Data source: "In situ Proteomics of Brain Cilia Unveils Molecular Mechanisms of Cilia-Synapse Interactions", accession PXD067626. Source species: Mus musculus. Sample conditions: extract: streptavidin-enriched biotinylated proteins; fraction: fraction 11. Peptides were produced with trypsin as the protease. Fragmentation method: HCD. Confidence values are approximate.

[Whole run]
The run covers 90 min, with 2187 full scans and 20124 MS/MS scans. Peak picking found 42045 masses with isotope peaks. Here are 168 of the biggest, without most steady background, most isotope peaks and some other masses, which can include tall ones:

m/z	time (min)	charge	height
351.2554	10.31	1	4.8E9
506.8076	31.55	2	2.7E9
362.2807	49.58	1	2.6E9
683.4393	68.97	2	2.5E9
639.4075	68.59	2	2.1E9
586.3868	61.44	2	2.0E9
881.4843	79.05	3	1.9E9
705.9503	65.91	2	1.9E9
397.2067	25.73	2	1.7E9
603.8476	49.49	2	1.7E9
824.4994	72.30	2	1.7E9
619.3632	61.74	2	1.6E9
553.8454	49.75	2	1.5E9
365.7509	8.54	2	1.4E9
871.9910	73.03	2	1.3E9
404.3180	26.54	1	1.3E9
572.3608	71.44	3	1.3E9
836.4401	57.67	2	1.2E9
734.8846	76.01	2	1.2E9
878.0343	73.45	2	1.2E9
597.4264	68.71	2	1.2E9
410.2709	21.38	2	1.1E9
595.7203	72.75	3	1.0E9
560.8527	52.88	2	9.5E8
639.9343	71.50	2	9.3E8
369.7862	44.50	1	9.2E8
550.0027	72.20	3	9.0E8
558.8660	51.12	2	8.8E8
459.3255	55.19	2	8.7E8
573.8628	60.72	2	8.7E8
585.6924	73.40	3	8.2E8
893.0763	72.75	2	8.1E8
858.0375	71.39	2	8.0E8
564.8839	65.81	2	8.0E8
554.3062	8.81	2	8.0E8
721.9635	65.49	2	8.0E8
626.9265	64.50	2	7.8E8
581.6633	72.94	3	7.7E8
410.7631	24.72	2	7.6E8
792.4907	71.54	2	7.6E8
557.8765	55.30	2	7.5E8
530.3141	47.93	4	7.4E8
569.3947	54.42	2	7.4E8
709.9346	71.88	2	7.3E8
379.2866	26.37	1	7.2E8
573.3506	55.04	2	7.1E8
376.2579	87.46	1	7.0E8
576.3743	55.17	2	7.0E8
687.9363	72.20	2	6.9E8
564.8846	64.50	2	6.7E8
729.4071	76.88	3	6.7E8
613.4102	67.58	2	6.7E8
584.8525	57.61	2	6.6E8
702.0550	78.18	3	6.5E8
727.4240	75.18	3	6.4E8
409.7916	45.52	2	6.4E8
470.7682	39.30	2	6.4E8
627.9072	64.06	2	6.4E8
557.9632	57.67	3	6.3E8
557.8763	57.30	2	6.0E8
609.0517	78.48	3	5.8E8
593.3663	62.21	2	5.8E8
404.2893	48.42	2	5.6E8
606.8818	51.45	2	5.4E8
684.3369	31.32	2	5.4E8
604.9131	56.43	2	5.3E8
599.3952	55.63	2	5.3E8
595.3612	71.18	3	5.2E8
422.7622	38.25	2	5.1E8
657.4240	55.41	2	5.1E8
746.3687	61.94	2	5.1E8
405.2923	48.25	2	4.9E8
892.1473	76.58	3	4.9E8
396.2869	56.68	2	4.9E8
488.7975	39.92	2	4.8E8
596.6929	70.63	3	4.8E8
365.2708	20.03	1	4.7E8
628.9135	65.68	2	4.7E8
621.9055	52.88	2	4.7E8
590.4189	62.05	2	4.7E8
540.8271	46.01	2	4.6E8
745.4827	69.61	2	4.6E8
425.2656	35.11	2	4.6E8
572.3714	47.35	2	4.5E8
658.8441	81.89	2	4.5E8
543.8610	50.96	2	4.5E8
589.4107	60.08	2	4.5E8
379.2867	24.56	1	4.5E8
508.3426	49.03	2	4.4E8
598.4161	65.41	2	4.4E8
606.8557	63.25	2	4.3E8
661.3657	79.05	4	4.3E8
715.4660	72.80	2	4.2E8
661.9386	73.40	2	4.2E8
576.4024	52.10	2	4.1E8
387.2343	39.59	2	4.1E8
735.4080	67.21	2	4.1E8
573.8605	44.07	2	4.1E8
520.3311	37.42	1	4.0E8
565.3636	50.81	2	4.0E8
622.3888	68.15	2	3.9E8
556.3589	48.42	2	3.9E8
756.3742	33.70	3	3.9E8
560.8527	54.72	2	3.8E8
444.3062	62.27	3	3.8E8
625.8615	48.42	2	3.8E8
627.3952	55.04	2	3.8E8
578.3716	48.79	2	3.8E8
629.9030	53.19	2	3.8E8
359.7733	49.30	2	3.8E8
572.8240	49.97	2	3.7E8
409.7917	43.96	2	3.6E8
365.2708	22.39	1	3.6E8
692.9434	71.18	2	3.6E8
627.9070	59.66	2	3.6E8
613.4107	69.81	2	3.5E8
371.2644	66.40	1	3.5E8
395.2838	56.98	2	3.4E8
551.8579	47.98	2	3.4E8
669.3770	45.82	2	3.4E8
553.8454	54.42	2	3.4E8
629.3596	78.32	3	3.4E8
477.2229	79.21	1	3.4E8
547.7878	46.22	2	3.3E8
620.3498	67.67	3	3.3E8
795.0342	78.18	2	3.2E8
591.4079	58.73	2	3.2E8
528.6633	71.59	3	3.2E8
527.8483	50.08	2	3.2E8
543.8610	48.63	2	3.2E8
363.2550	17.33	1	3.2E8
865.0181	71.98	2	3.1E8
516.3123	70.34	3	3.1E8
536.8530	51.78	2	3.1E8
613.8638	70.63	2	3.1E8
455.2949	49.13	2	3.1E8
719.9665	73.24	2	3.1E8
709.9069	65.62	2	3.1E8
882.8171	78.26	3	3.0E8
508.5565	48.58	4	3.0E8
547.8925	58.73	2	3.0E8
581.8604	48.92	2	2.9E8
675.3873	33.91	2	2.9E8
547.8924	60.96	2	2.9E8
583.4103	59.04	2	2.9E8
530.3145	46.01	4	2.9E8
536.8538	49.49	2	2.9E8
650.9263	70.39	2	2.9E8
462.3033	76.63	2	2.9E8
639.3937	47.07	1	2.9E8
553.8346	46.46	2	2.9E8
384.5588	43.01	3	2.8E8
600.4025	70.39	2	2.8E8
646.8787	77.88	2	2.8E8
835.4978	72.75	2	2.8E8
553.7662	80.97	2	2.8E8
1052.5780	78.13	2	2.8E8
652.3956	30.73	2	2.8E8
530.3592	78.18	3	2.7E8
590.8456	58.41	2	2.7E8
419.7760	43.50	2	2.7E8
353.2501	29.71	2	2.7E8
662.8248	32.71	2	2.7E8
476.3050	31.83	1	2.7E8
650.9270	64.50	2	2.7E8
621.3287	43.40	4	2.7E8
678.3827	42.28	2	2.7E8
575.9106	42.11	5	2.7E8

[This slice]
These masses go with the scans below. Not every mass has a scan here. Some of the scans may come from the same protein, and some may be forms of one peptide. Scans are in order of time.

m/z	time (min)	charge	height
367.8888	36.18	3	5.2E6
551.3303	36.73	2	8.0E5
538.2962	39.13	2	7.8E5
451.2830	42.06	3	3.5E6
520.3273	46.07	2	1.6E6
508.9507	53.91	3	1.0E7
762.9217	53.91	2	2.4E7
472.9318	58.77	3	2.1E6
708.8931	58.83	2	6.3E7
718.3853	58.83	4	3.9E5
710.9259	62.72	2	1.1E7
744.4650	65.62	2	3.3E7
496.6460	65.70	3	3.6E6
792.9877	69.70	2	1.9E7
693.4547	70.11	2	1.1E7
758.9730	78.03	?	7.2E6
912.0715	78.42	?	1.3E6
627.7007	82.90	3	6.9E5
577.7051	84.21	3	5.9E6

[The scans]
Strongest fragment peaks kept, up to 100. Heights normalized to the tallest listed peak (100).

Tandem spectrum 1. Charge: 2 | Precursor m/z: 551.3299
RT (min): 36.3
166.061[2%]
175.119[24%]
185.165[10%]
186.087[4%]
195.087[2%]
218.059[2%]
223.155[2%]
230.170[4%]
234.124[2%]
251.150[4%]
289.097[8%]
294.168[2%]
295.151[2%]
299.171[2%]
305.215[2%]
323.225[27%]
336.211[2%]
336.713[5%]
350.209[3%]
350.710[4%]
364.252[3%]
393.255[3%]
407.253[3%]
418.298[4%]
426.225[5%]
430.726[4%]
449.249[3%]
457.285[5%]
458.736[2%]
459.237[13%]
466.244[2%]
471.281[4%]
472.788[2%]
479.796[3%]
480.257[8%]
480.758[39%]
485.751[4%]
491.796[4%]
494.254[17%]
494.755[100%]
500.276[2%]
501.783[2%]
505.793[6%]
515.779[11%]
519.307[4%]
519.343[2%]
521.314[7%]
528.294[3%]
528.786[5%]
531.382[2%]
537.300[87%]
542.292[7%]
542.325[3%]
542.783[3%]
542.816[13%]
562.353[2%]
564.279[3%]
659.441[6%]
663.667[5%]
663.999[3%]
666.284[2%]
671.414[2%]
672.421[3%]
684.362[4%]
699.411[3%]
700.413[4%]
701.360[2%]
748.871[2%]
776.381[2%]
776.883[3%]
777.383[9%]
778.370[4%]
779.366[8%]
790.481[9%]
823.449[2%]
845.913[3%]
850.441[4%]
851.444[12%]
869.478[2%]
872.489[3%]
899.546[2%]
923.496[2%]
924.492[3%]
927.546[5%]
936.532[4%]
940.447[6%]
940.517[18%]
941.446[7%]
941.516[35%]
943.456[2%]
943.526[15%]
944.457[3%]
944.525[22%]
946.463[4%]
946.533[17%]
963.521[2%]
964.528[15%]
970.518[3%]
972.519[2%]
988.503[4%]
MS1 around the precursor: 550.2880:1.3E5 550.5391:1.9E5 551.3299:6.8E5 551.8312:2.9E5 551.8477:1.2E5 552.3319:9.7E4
First choice: [+304.2071]-LLAGMHR (confidence 25%); none of these (confidence 75%)
From: GATOR2 complex protein MIOS (Mios, Q8VE19), if the peptide is right
Ion assignments: y1 175.119, y6 684.362, b1 418.298, b2 531.382, b4 659.441, b5 790.481, b6 927.546, y2-H2O 294.168, y2-NH3 295.151, a6 899.546, precursor-H2O^2 542.325, precursor-NH3^2 542.816, cleaved tag 305.215

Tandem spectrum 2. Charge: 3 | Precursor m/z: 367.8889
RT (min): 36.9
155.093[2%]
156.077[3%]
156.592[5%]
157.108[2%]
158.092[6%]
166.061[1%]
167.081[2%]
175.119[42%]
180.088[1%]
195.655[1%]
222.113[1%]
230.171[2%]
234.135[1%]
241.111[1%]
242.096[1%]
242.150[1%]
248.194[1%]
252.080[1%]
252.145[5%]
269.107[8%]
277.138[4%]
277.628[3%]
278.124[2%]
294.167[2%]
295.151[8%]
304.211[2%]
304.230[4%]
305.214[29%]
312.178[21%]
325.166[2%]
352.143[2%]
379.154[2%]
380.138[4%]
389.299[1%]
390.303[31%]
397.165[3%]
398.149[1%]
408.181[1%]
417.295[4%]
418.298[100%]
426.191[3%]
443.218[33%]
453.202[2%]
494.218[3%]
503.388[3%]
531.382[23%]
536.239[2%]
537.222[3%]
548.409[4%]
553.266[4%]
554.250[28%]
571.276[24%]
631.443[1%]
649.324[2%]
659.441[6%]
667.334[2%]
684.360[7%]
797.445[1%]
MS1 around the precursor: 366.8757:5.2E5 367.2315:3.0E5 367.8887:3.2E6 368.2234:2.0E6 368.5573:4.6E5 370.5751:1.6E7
First choice: [+304.2071]-LLAGMHR (confidence 95%)
From: GATOR2 complex protein MIOS (Mios, Q8VE19)
Ion assignments: y1 175.119, y2 312.178, y2^2 156.592, y3 443.218, y3^2 222.113, y5 571.276, y6 684.360, b1 418.298, b2 531.382, b4 659.441, y1-H2O 157.108, y1-NH3 158.092, y2-H2O 294.167, y2-NH3 295.151, y3-NH3 426.191, y5-NH3 554.250, y5-NH3^2 277.628, y6-NH3 667.334, a1 390.303, a2 503.388, a4 631.443, int(MH-CO) 241.111, int(LAG) 242.150, int(MH) 269.107, int(AGMH) 397.165, cleaved tag 305.214

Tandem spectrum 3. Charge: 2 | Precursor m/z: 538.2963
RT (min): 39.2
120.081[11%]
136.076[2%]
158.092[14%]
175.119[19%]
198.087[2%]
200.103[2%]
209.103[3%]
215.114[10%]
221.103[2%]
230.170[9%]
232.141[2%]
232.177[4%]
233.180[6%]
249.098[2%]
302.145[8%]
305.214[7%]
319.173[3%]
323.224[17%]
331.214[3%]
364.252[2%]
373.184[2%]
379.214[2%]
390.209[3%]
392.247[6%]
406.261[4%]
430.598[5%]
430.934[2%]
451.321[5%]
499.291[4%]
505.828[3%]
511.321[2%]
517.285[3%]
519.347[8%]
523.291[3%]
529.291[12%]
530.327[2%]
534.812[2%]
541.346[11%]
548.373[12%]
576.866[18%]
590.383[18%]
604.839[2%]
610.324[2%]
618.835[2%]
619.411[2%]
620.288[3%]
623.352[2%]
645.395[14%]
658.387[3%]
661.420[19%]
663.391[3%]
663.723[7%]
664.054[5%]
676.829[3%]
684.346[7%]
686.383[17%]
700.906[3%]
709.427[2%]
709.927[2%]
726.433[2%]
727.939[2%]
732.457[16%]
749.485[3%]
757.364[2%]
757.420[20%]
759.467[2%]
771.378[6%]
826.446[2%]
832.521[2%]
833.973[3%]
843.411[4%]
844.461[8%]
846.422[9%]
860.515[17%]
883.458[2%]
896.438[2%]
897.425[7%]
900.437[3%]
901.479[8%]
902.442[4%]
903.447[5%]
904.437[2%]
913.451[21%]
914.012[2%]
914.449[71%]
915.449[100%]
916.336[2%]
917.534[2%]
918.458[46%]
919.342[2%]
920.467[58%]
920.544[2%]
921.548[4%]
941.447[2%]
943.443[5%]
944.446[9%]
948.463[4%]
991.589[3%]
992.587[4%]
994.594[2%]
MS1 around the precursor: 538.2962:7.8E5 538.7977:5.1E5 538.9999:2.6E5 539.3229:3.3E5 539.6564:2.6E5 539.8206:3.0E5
First choice: [+304.2071]-SFFASGR (confidence 90%)
From: Mitochondrial ornithine transporter 1 (Slc25a15, Q9WVD5)
Ion assignments: y1 175.119, y2 232.141, y3 319.173, y4 390.209, y6 684.346, b1 392.247, b3 686.383, b4 757.420, b6 901.479, y1-NH3 158.092, y2-NH3 215.114, y3-NH3 302.145, y4-NH3 373.184, b5-H2O 826.446, b6-H2O 883.458, a1 364.252, a2 511.321, a3 658.387, precursor-H2O^2 529.291, F immonium 120.081, cleaved tag 305.214

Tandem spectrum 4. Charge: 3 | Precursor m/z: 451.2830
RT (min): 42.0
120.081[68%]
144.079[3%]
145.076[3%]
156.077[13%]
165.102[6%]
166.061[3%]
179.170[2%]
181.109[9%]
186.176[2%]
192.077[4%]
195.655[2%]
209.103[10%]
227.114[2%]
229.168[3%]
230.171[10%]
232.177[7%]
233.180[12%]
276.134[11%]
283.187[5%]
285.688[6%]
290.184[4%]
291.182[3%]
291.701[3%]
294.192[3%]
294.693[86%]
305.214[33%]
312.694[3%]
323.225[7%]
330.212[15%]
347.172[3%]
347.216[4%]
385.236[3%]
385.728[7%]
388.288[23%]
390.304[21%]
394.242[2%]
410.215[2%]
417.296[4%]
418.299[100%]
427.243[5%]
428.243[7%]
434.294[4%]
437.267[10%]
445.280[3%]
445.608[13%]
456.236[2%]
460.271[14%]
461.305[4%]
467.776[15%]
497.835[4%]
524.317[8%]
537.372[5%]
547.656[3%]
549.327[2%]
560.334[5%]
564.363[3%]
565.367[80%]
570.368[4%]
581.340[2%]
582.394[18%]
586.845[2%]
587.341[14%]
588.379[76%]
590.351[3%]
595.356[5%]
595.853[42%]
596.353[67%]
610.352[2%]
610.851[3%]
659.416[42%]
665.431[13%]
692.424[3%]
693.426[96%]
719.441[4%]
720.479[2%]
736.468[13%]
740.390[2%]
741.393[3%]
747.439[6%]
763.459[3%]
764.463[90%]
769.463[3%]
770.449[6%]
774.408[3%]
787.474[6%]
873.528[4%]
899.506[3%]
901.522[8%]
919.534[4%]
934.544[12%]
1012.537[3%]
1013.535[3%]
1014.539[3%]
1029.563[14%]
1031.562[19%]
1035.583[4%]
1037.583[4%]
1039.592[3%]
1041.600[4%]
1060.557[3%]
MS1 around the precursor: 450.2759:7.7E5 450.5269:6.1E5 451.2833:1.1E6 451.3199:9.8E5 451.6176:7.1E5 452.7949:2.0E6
First choice: [+304.2071]-LFGAAHK[+304.2071] (confidence 90%)
From: Large ribosomal subunit protein uL23m (Mrpl23, A0A1B0GSZ9)
Ion assignments: y2 588.379, y2^2 294.693, y3 659.416, y3^2 330.212, y5 787.474, y5^2 394.242, y6 934.544, y6^2 467.776, b1 418.299, b2 565.367, b4 693.426, b5 764.463, b6 901.522, y1-NH3 434.294, y2-H2O 570.368, y5-NH3 770.449, y5-NH3^2 385.728, a1 390.304, a2 537.372, a4 665.431, a5 736.468, a6 873.528, precursor-H2O^3 445.280, precursor-NH3^3 445.608, int(AH-CO) 181.109, int(AH) 209.103, int(FGA) 276.134, int(FGAA) 347.172, F immonium 120.081, cleaved tag 305.214

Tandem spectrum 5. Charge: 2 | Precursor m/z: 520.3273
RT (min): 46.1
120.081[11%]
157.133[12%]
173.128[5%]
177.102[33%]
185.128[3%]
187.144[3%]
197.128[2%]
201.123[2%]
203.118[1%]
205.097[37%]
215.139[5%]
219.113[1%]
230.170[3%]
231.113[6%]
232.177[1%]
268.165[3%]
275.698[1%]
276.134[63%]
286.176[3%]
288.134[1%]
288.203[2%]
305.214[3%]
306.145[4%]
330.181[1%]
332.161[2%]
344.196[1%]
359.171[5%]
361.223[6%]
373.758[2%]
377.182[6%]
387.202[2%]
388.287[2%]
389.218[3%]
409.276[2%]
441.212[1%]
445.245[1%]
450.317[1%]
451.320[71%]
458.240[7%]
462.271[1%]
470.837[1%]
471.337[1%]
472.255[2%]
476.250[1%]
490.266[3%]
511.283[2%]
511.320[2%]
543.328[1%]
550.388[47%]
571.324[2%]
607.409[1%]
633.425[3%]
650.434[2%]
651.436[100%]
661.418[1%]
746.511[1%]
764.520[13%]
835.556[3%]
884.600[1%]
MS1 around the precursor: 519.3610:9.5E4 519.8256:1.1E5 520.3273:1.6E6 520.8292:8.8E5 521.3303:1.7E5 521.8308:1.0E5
First choice: GFAITVK[+304.2071] (confidence 98%)
From: 1-acyl-sn-glycerol-3-phosphate acyltransferase delta (Agpat4, Q8K4X7)
Ion assignments: y1 451.320, y2 550.388, y3 651.436, y4 764.520, y5 835.556, b2 205.097, b3 276.134, b4 389.218, b5 490.266, y3-H2O 633.425, y4-H2O 746.511, y4-H2O^2 373.758, y5-H2O^2 409.276, b5-H2O 472.255, b6-H2O 571.324, a2 177.102, a4 361.223, a5 462.271, precursor-H2O^2 511.320, int(AI-CO) 157.133, int(TV-CO) 173.128, int(AI) 185.128, int(IT-CO) 187.144, int(IT-H2O) 197.128, int(TV) 201.123, int(IT) 215.139, int(FA) 219.113, int(AIT-H2O) 268.165, int(AIT) 286.176, F immonium 120.081, cleaved tag 305.214

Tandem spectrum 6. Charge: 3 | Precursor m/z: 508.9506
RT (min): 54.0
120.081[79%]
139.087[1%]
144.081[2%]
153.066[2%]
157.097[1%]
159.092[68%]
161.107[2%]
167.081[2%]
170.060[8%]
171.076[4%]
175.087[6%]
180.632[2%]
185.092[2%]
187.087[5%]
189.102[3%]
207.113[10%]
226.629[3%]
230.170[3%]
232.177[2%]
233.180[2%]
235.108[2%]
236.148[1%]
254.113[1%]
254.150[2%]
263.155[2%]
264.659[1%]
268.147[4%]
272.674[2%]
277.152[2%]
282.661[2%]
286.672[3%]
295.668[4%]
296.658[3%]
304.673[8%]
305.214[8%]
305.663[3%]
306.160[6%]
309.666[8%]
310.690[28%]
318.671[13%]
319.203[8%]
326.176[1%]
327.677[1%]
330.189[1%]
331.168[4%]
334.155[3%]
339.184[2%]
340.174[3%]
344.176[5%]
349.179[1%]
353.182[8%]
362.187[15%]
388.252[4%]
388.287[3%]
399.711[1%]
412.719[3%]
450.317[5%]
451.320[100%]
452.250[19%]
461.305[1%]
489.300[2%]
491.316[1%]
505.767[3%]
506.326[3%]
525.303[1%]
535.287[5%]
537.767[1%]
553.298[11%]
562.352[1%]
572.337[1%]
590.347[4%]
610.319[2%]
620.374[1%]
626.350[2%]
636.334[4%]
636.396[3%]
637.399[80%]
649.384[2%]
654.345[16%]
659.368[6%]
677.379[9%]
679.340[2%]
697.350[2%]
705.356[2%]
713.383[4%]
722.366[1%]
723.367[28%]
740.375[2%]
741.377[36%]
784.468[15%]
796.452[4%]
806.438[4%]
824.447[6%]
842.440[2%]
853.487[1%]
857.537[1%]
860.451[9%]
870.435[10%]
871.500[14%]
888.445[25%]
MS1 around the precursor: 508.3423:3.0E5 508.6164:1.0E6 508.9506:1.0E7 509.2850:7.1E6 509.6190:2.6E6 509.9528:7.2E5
First choice: [+304.2071]-M[+15.9949]TTSFWK[+304.2071] (confidence 99%)
From: Large ribosomal subunit protein bL35m (Mrpl35, Q9CQL6)
Ion assignments: y1 451.320, y2 637.399, y2^2 319.203, y3 784.468, y4 871.500, b1 452.250, b2 553.298, b3 654.345, b4 741.377, b5 888.445, y2-NH3 620.374, y2-NH3^2 310.690, y4-H2O 853.487, b2-CH4SO 489.300, b2-H2O 535.287, b3-CH4SO 590.347, b3-H2O 636.334, b4-CH4SO 677.379, b4-H2O 723.367, b5-CH4SO 824.447, b5-H2O 870.435, a2 525.303, a3 626.350, a4 713.383, a5 860.451, int(SF-CO) 207.113, int(SF) 235.108, int(FW-CO) 306.160, int(FW) 334.155, F immonium 120.081, W immonium 159.092, cleaved tag 305.214

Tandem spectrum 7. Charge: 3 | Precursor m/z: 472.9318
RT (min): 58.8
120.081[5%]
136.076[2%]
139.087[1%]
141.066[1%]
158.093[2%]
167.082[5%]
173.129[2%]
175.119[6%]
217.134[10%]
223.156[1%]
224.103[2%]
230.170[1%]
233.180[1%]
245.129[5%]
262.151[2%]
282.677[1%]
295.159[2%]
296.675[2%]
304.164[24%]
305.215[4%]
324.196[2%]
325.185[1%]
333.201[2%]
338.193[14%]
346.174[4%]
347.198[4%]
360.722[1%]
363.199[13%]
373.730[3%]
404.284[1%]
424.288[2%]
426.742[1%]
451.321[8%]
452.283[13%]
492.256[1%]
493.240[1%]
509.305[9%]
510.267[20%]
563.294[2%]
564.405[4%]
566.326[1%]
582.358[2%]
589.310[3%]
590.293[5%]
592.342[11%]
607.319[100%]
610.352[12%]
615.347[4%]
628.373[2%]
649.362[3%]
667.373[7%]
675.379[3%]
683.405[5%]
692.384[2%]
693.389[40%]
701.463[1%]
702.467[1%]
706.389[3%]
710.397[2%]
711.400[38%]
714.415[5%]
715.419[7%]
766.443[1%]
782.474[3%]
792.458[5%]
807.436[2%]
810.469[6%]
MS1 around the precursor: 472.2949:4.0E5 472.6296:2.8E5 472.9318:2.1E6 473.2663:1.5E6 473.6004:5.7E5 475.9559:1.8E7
First choice: [+304.2071]-FGTTVPFTSR (confidence 99%)
From: Protein PALS2 (Pals2, Q9JLB0)
Ion assignments: y1 175.119, y2 262.151, y3 363.199, y4 510.267, y5 607.319, y5^2 304.164, y6 706.389, y7 807.436, b1 452.283, b2 509.305, b3 610.352, b4 711.400, b5 810.469, y1-NH3 158.093, y3-NH3 346.174, y4-H2O 492.256, y4-NH3 493.240, y5-H2O 589.310, y5-NH3 590.293, y5-H2O^2 295.159, b3-H2O 592.342, b4-H2O 693.389, b5-H2O 792.458, a1 424.288, a3 582.358, a4 683.405, a5 782.474, int(PF-CO) 217.134, int(PF) 245.129, F immonium 120.081, cleaved tag 305.215

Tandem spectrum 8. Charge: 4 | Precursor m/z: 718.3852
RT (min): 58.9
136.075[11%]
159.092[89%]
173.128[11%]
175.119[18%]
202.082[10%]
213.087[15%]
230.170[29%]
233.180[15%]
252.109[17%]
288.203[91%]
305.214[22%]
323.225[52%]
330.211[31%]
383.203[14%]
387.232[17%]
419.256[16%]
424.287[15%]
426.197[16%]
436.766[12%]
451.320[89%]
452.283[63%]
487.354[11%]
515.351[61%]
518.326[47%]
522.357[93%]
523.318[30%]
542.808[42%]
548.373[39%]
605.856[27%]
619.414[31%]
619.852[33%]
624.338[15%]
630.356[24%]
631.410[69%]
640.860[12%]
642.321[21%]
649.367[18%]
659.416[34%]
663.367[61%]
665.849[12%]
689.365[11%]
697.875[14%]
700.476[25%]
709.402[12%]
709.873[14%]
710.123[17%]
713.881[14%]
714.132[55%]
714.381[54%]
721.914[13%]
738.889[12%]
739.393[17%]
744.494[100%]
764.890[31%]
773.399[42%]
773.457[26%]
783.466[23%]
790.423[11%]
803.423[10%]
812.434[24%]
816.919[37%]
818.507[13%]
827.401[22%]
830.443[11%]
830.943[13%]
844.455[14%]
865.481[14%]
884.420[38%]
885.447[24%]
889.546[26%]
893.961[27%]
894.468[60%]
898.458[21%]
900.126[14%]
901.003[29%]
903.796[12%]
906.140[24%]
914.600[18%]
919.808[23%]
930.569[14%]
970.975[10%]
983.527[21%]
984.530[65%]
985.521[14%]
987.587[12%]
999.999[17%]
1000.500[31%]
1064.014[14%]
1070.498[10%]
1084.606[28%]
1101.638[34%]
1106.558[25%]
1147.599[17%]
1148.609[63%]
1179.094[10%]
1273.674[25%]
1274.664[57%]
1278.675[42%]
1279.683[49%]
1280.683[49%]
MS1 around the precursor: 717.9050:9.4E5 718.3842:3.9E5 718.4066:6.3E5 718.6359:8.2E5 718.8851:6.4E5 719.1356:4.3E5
First choice: [+304.2071]-NVIIWGNHSS[-18.0106]TQYPDVNHAK[+304.2071] (confidence 80%); [+304.2071]-NVIIWGNHSST[-18.0106]QYPDVNHAK[+304.2071] (confidence 5%); none of these (confidence 15%)
From: Malate dehydrogenase, cytoplasmic (Mdh1, P14152)
Ion assignments, assuming the first: y1 451.320, y2 522.357, y3 659.416, y3^2 330.211, y4 773.457, y4^2 387.232, y5^2 436.766, y7 1084.606, y7^2 542.808, y8^2 624.338, y10^2 738.889, y11^2 773.399, y12^2 816.919, y13^2 885.447, y15^2 970.975, y16^2 1064.014, b1 419.256, b2 518.326, b3 631.410, b4 744.494, b5 930.569, b6 987.587, b7 1101.638, b8^2 619.852, b9^2 663.367, b10^2 697.875, b12^2 812.434, b13^2 893.961, b15^2 999.999, b17^2 1106.558, y11-NH3^2 764.890, b10-NH3^2 689.365, b11-H2O^2 739.393, b12-H2O^2 803.423, precursor-H2O^4 713.881, precursor-NH3^4 714.132, int(PD) 213.087, int(NH) 252.109, int(PDVN) 426.197, Y immonium 136.075, W immonium 159.092, cleaved tag 305.214, precursor-NH3^4+i 714.381, b15^2+i 1000.500

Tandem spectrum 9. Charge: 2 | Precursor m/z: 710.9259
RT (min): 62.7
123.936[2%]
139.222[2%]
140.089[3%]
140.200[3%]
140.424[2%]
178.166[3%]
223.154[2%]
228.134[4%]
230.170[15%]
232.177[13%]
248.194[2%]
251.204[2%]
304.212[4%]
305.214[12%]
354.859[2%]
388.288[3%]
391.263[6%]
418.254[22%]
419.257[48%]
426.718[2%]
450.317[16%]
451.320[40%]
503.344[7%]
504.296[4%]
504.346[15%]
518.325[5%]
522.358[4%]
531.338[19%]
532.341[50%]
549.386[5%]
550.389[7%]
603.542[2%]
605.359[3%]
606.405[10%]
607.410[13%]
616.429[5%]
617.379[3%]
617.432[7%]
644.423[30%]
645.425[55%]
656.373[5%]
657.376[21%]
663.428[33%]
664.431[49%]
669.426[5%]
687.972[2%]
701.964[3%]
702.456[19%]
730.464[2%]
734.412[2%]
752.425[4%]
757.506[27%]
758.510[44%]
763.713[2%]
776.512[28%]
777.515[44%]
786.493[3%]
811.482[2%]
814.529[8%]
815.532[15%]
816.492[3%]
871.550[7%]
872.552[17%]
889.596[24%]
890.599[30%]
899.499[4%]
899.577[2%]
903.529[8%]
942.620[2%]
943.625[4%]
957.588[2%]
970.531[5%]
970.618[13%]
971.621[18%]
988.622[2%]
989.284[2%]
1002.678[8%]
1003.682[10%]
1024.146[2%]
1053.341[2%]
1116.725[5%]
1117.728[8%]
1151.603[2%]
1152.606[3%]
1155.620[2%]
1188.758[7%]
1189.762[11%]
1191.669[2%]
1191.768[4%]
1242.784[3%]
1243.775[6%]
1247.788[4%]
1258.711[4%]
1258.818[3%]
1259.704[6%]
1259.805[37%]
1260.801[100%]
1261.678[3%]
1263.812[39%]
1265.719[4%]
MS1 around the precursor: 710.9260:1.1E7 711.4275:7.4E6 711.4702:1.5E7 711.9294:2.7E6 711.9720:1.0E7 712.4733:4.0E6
First choice: [+304.2071]-NVSFFAK[+304.2071] (confidence 90%)
From: Elongator complex protein 6 (Elp6, Q8BK75)
Ion assignments: y1 451.320, y2 522.358, y3 669.426, y4 816.492, y5 903.529, b1 419.257, b2 518.325, b3 605.359, b4 752.425, b5 899.499, b6 970.531, y2-H2O 504.346, b4-H2O 734.412, a1 391.263, cleaved tag 305.214

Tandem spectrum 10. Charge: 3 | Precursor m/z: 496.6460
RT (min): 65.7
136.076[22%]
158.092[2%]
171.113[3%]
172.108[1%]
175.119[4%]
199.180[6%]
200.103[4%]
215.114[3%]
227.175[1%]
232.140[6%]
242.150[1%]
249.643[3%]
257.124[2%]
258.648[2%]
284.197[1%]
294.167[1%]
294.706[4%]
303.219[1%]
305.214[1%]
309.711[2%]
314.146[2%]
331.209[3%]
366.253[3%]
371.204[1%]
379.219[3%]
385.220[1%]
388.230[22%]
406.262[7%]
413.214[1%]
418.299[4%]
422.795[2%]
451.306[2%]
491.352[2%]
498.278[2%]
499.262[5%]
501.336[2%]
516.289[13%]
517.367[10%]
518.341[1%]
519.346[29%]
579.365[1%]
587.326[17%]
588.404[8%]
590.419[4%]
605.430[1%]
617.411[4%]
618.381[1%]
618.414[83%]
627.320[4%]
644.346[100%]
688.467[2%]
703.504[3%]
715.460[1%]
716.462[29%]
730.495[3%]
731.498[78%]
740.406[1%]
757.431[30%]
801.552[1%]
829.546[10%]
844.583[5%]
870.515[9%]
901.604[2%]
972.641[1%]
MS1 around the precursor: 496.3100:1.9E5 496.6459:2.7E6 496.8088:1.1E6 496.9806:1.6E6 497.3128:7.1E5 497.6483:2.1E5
First choice: [+304.2071]-TLVLIGAQGVGR (confidence 99%)
From: Protein PALS2 (Pals2, Q9JLB0) (or a close relative)
Ion assignments: y1 175.119, y2 232.140, y3 331.209, y4 388.230, y5 516.289, y5^2 258.648, y6 587.326, y6^2 294.167, y7 644.346, y8 757.431, y8^2 379.219, y9 870.515, b1 406.262, b2 519.346, b3 618.414, b4 731.498, b5 844.583, b6 901.604, b7 972.641, y1-NH3 158.092, y2-NH3 215.114, y4-NH3 371.204, y5-NH3 499.262, y7-NH3 627.320, y8-NH3 740.406, b2-H2O 501.336, a2 491.352, a3 590.419, a4 703.504, int(IG) 171.113, int(AQ-CO) 172.108, int(LI-CO) 199.180, int(AQ) 200.103, int(LI) 227.175, int(IGA) 242.150, int(GAQ) 257.124, int(LIG) 284.197, int(GAQG) 314.146, cleaved tag 305.214

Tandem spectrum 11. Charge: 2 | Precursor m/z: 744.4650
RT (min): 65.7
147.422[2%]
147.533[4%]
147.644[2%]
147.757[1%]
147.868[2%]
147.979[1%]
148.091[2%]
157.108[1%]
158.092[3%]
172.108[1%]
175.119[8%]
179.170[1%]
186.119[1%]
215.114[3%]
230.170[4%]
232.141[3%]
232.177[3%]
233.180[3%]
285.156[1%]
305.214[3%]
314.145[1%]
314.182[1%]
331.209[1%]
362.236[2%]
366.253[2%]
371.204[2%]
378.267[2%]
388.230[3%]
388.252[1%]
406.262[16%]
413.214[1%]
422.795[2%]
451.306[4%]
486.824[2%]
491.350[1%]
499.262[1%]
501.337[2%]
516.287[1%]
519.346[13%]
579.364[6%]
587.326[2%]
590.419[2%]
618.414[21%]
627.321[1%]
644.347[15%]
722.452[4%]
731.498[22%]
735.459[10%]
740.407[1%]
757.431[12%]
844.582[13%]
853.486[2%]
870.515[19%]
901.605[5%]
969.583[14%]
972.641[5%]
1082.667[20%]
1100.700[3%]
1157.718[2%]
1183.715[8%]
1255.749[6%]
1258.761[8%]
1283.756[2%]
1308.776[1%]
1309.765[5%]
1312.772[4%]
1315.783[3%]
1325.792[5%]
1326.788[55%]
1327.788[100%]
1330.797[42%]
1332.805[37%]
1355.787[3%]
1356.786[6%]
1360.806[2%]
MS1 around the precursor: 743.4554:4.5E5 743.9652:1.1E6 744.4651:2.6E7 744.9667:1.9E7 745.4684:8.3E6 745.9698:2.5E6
The same neutral mass as scan 10, at another charge and at about the same time. The peaks in common include that scan's y2, y3, y4, y5, y6, y7, y8 and y9.
First choice: [+304.2071]-TLVLIGAQGVGR (confidence 99%)
From: Protein PALS2 (Pals2, Q9JLB0) (or a close relative)
Ion assignments: y1 175.119, y2 232.141, y3 331.209, y4 388.230, y5 516.287, y6 587.326, y7 644.347, y8 757.431, y9 870.515, y10 969.583, y11 1082.667, b1 406.262, b2 519.346, b3 618.414, b4 731.498, b5 844.582, b6 901.605, b7 972.641, b8 1100.700, b9 1157.718, y1-H2O 157.108, y1-NH3 158.092, y2-NH3 215.114, y3-NH3 314.182, y4-NH3 371.204, y5-NH3 499.262, y7-NH3 627.321, y8-NH3 740.407, y9-NH3 853.486, b2-H2O 501.337, a1 378.267, a2 491.350, a3 590.419, precursor-H2O^2 735.459, int(QGV) 285.156, int(GAQG) 314.145, cleaved tag 305.214

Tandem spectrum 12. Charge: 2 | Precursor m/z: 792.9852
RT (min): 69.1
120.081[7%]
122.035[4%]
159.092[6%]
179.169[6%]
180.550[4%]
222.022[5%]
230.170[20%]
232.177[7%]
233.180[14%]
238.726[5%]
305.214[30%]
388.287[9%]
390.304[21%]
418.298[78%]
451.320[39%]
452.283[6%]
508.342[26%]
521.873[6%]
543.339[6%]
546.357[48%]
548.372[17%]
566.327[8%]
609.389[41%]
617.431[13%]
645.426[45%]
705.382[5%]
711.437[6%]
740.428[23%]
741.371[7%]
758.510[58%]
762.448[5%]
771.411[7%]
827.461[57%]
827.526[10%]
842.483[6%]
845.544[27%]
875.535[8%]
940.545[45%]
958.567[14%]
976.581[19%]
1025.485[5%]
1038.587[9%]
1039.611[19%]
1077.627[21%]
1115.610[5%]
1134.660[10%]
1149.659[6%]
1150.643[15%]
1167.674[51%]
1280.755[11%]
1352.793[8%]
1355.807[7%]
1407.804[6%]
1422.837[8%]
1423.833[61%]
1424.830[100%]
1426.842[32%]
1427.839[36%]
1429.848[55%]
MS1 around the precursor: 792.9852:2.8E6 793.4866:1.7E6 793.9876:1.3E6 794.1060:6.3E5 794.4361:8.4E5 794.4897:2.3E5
First choice: [+304.2071]-IQVLSMTGK[+304.2071] (confidence 99%)
From: Mitochondrial ornithine transporter 1 (Slc25a15, Q9WVD5)
Ion assignments: y1 451.320, y2 508.342, y3 609.389, y4 740.428, y5 827.461, y6 940.545, y7 1039.611, y8 1167.674, b1 418.298, b2 546.357, b3 645.426, b4 758.510, b5 845.544, b6 976.581, b7 1077.627, b8 1134.660, y8-H2O 1149.659, y8-NH3 1150.643, b5-H2O 827.526, b6-H2O 958.567, a1 390.304, a3 617.431, cleaved tag 305.214

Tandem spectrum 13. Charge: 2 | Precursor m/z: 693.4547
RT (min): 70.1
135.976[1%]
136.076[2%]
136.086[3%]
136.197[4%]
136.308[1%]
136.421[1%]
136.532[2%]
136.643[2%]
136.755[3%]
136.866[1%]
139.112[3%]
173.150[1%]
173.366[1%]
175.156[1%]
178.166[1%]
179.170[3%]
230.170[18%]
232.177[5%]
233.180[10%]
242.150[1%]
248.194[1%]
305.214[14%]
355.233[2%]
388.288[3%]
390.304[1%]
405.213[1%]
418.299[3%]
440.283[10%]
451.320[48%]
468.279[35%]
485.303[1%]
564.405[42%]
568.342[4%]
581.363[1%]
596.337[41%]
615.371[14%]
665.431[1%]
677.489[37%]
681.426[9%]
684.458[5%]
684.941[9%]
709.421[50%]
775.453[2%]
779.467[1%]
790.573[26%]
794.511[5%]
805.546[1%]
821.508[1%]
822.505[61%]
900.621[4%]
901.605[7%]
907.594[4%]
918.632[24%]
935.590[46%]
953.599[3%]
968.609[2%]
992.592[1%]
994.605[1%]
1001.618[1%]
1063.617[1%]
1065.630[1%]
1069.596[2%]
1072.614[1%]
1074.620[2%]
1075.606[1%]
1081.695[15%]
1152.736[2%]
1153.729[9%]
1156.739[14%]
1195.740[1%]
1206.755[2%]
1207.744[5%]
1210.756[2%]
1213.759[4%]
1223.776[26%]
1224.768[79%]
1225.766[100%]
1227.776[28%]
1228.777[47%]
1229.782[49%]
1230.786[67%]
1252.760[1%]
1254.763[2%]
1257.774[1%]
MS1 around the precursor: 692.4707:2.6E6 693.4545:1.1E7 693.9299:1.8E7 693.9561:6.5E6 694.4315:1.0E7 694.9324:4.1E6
First choice: [+304.2071]-LYGAILK[+304.2071] (confidence 85%); none of these (confidence 15%)
From: Choline kinase alpha (Chka, O54804)
Ion assignments: y1 451.320, y2 564.405, y3 677.489, y5 805.546, y6 968.609, b1 418.299, b2 581.363, b4 709.421, b5 822.505, b6 935.590, a1 390.304, a4 681.426, a5 794.511, a6 907.594, precursor-NH3^2 684.941, int(GAI) 242.150, int(GAIL) 355.233, int(YGAI) 405.213, Y immonium 136.076, cleaved tag 305.214

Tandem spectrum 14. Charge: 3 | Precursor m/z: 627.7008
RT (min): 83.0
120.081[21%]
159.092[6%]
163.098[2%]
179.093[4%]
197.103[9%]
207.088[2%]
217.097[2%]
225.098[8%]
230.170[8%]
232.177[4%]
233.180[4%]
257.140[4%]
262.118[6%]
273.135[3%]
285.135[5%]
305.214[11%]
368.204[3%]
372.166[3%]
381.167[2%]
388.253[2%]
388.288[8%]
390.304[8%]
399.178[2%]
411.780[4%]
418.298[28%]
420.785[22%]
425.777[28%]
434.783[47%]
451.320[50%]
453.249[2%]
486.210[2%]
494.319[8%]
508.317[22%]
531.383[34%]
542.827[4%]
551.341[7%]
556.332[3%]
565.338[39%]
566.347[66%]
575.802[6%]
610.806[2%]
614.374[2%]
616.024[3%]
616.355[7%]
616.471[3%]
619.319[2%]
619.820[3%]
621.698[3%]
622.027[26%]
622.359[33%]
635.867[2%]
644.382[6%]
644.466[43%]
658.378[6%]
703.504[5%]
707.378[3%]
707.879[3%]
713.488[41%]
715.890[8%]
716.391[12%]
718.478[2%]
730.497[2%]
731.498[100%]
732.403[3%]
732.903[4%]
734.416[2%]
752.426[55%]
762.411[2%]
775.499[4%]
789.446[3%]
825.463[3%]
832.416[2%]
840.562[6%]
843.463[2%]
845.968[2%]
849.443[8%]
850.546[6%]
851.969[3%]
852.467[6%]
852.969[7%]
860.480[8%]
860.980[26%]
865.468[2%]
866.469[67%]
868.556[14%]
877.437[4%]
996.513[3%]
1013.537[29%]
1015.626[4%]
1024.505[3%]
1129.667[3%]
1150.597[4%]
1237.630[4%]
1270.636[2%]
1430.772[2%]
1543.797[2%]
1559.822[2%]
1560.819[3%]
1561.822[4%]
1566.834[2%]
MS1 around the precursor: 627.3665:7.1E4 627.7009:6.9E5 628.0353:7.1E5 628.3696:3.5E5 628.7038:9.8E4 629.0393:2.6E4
First choice: [+304.2071]-ILLSHFNWDK[+304.2071] (confidence 99%)
From: E3 ubiquitin-protein ligase ARIH1 (Arih1, Q9Z1K5)
Ion assignments: y1 451.320, y2 566.347, y3 752.426, y4 866.469, y5 1013.537, y6 1150.597, y6^2 575.802, y7 1237.630, y7^2 619.319, y9^2 732.403, b1 418.298, b2 531.383, b3 644.466, b4 731.498, b5 868.556, b5^2 434.783, b6 1015.626, b6^2 508.317, b7 1129.667, b7^2 565.338, b8^2 658.378, b9 1430.772, b9^2 715.890, y3-H2O 734.416, y3-NH3^2 368.204, y4-NH3 849.443, y5-NH3 996.513, y7-NH3^2 610.806, b4-H2O 713.488, b5-H2O 850.546, b5-H2O^2 425.777, b7-H2O^2 556.332, b9-NH3^2 707.378, a1 390.304, a3 616.471, a4 703.504, a5 840.562, precursor-H2O^3 621.698, precursor-NH3^3 622.027, int(SH-CO) 197.103, int(SH-H2O) 207.088, int(SH) 225.098, int(HF-CO) 257.140, int(FN) 262.118, int(HF) 285.135, int(SHF) 372.166, int(HFN) 399.178, int(SHFN) 486.210, F immonium 120.081, W immonium 159.092, cleaved tag 305.214, precursor-NH3^3+i 622.359, b9-NH3^2+i 707.879, b9^2+i 716.391, y9^2+i 732.903

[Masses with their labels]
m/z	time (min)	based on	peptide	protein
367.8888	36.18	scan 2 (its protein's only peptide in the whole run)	[+304.2071]-LLAGMHR	Mios (rests on one peptide)
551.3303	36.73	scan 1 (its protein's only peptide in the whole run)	[+304.2071]-LLAGMHR (only a guess)	Mios, if the peptide is right (rests on one peptide)
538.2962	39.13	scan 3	[+304.2071]-SFFASGR	Slc25a15
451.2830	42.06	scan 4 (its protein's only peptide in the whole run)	[+304.2071]-LFGAAHK[+304.2071]	Mrpl23 (rests on one peptide)
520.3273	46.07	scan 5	GFAITVK[+304.2071]	Agpat4
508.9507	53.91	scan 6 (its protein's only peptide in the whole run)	[+304.2071]-M[+15.9949]TTSFWK[+304.2071]	Mrpl35 (rests on one peptide)
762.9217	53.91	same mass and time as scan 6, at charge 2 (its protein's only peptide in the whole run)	[+304.2071]-M[+15.9949]TTSFWK[+304.2071]	Mrpl35 (rests on one peptide)
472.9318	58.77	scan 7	[+304.2071]-FGTTVPFTSR	Pals2
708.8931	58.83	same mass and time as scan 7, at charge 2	[+304.2071]-FGTTVPFTSR	Pals2
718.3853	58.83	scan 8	[+304.2071]-NVIIWGNHSS[-18.0106]TQYPDVNHAK[+304.2071] (site uncertain)	Mdh1
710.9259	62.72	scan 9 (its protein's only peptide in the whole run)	[+304.2071]-NVSFFAK[+304.2071]	Elp6 (rests on one peptide)
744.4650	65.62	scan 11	[+304.2071]-TLVLIGAQGVGR	Pals2 (or a close relative)
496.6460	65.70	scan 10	[+304.2071]-TLVLIGAQGVGR	Pals2 (or a close relative)
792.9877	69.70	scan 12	[+304.2071]-IQVLSMTGK[+304.2071]	Slc25a15
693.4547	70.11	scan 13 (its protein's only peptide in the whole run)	[+304.2071]-LYGAILK[+304.2071]	Chka (rests on one peptide)
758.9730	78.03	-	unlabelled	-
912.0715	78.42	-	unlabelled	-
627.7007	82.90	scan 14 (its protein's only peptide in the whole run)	[+304.2071]-ILLSHFNWDK[+304.2071]	Arih1 (rests on one peptide)
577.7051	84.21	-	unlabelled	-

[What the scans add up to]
- Scans 3 and 12: 2 peptides of Mitochondrial ornithine transporter 1 (Slc25a15, Q9WVD5). These scans cover residues 196-202 and 237-245 of its 301 residues.
- Scans 7, 10 and 11: 2 peptides of Protein PALS2 (Pals2, Q9JLB0). These scans cover residues 353-364 and 379-388 of its 553 residues. 1 of the peptides could also come from a close relative.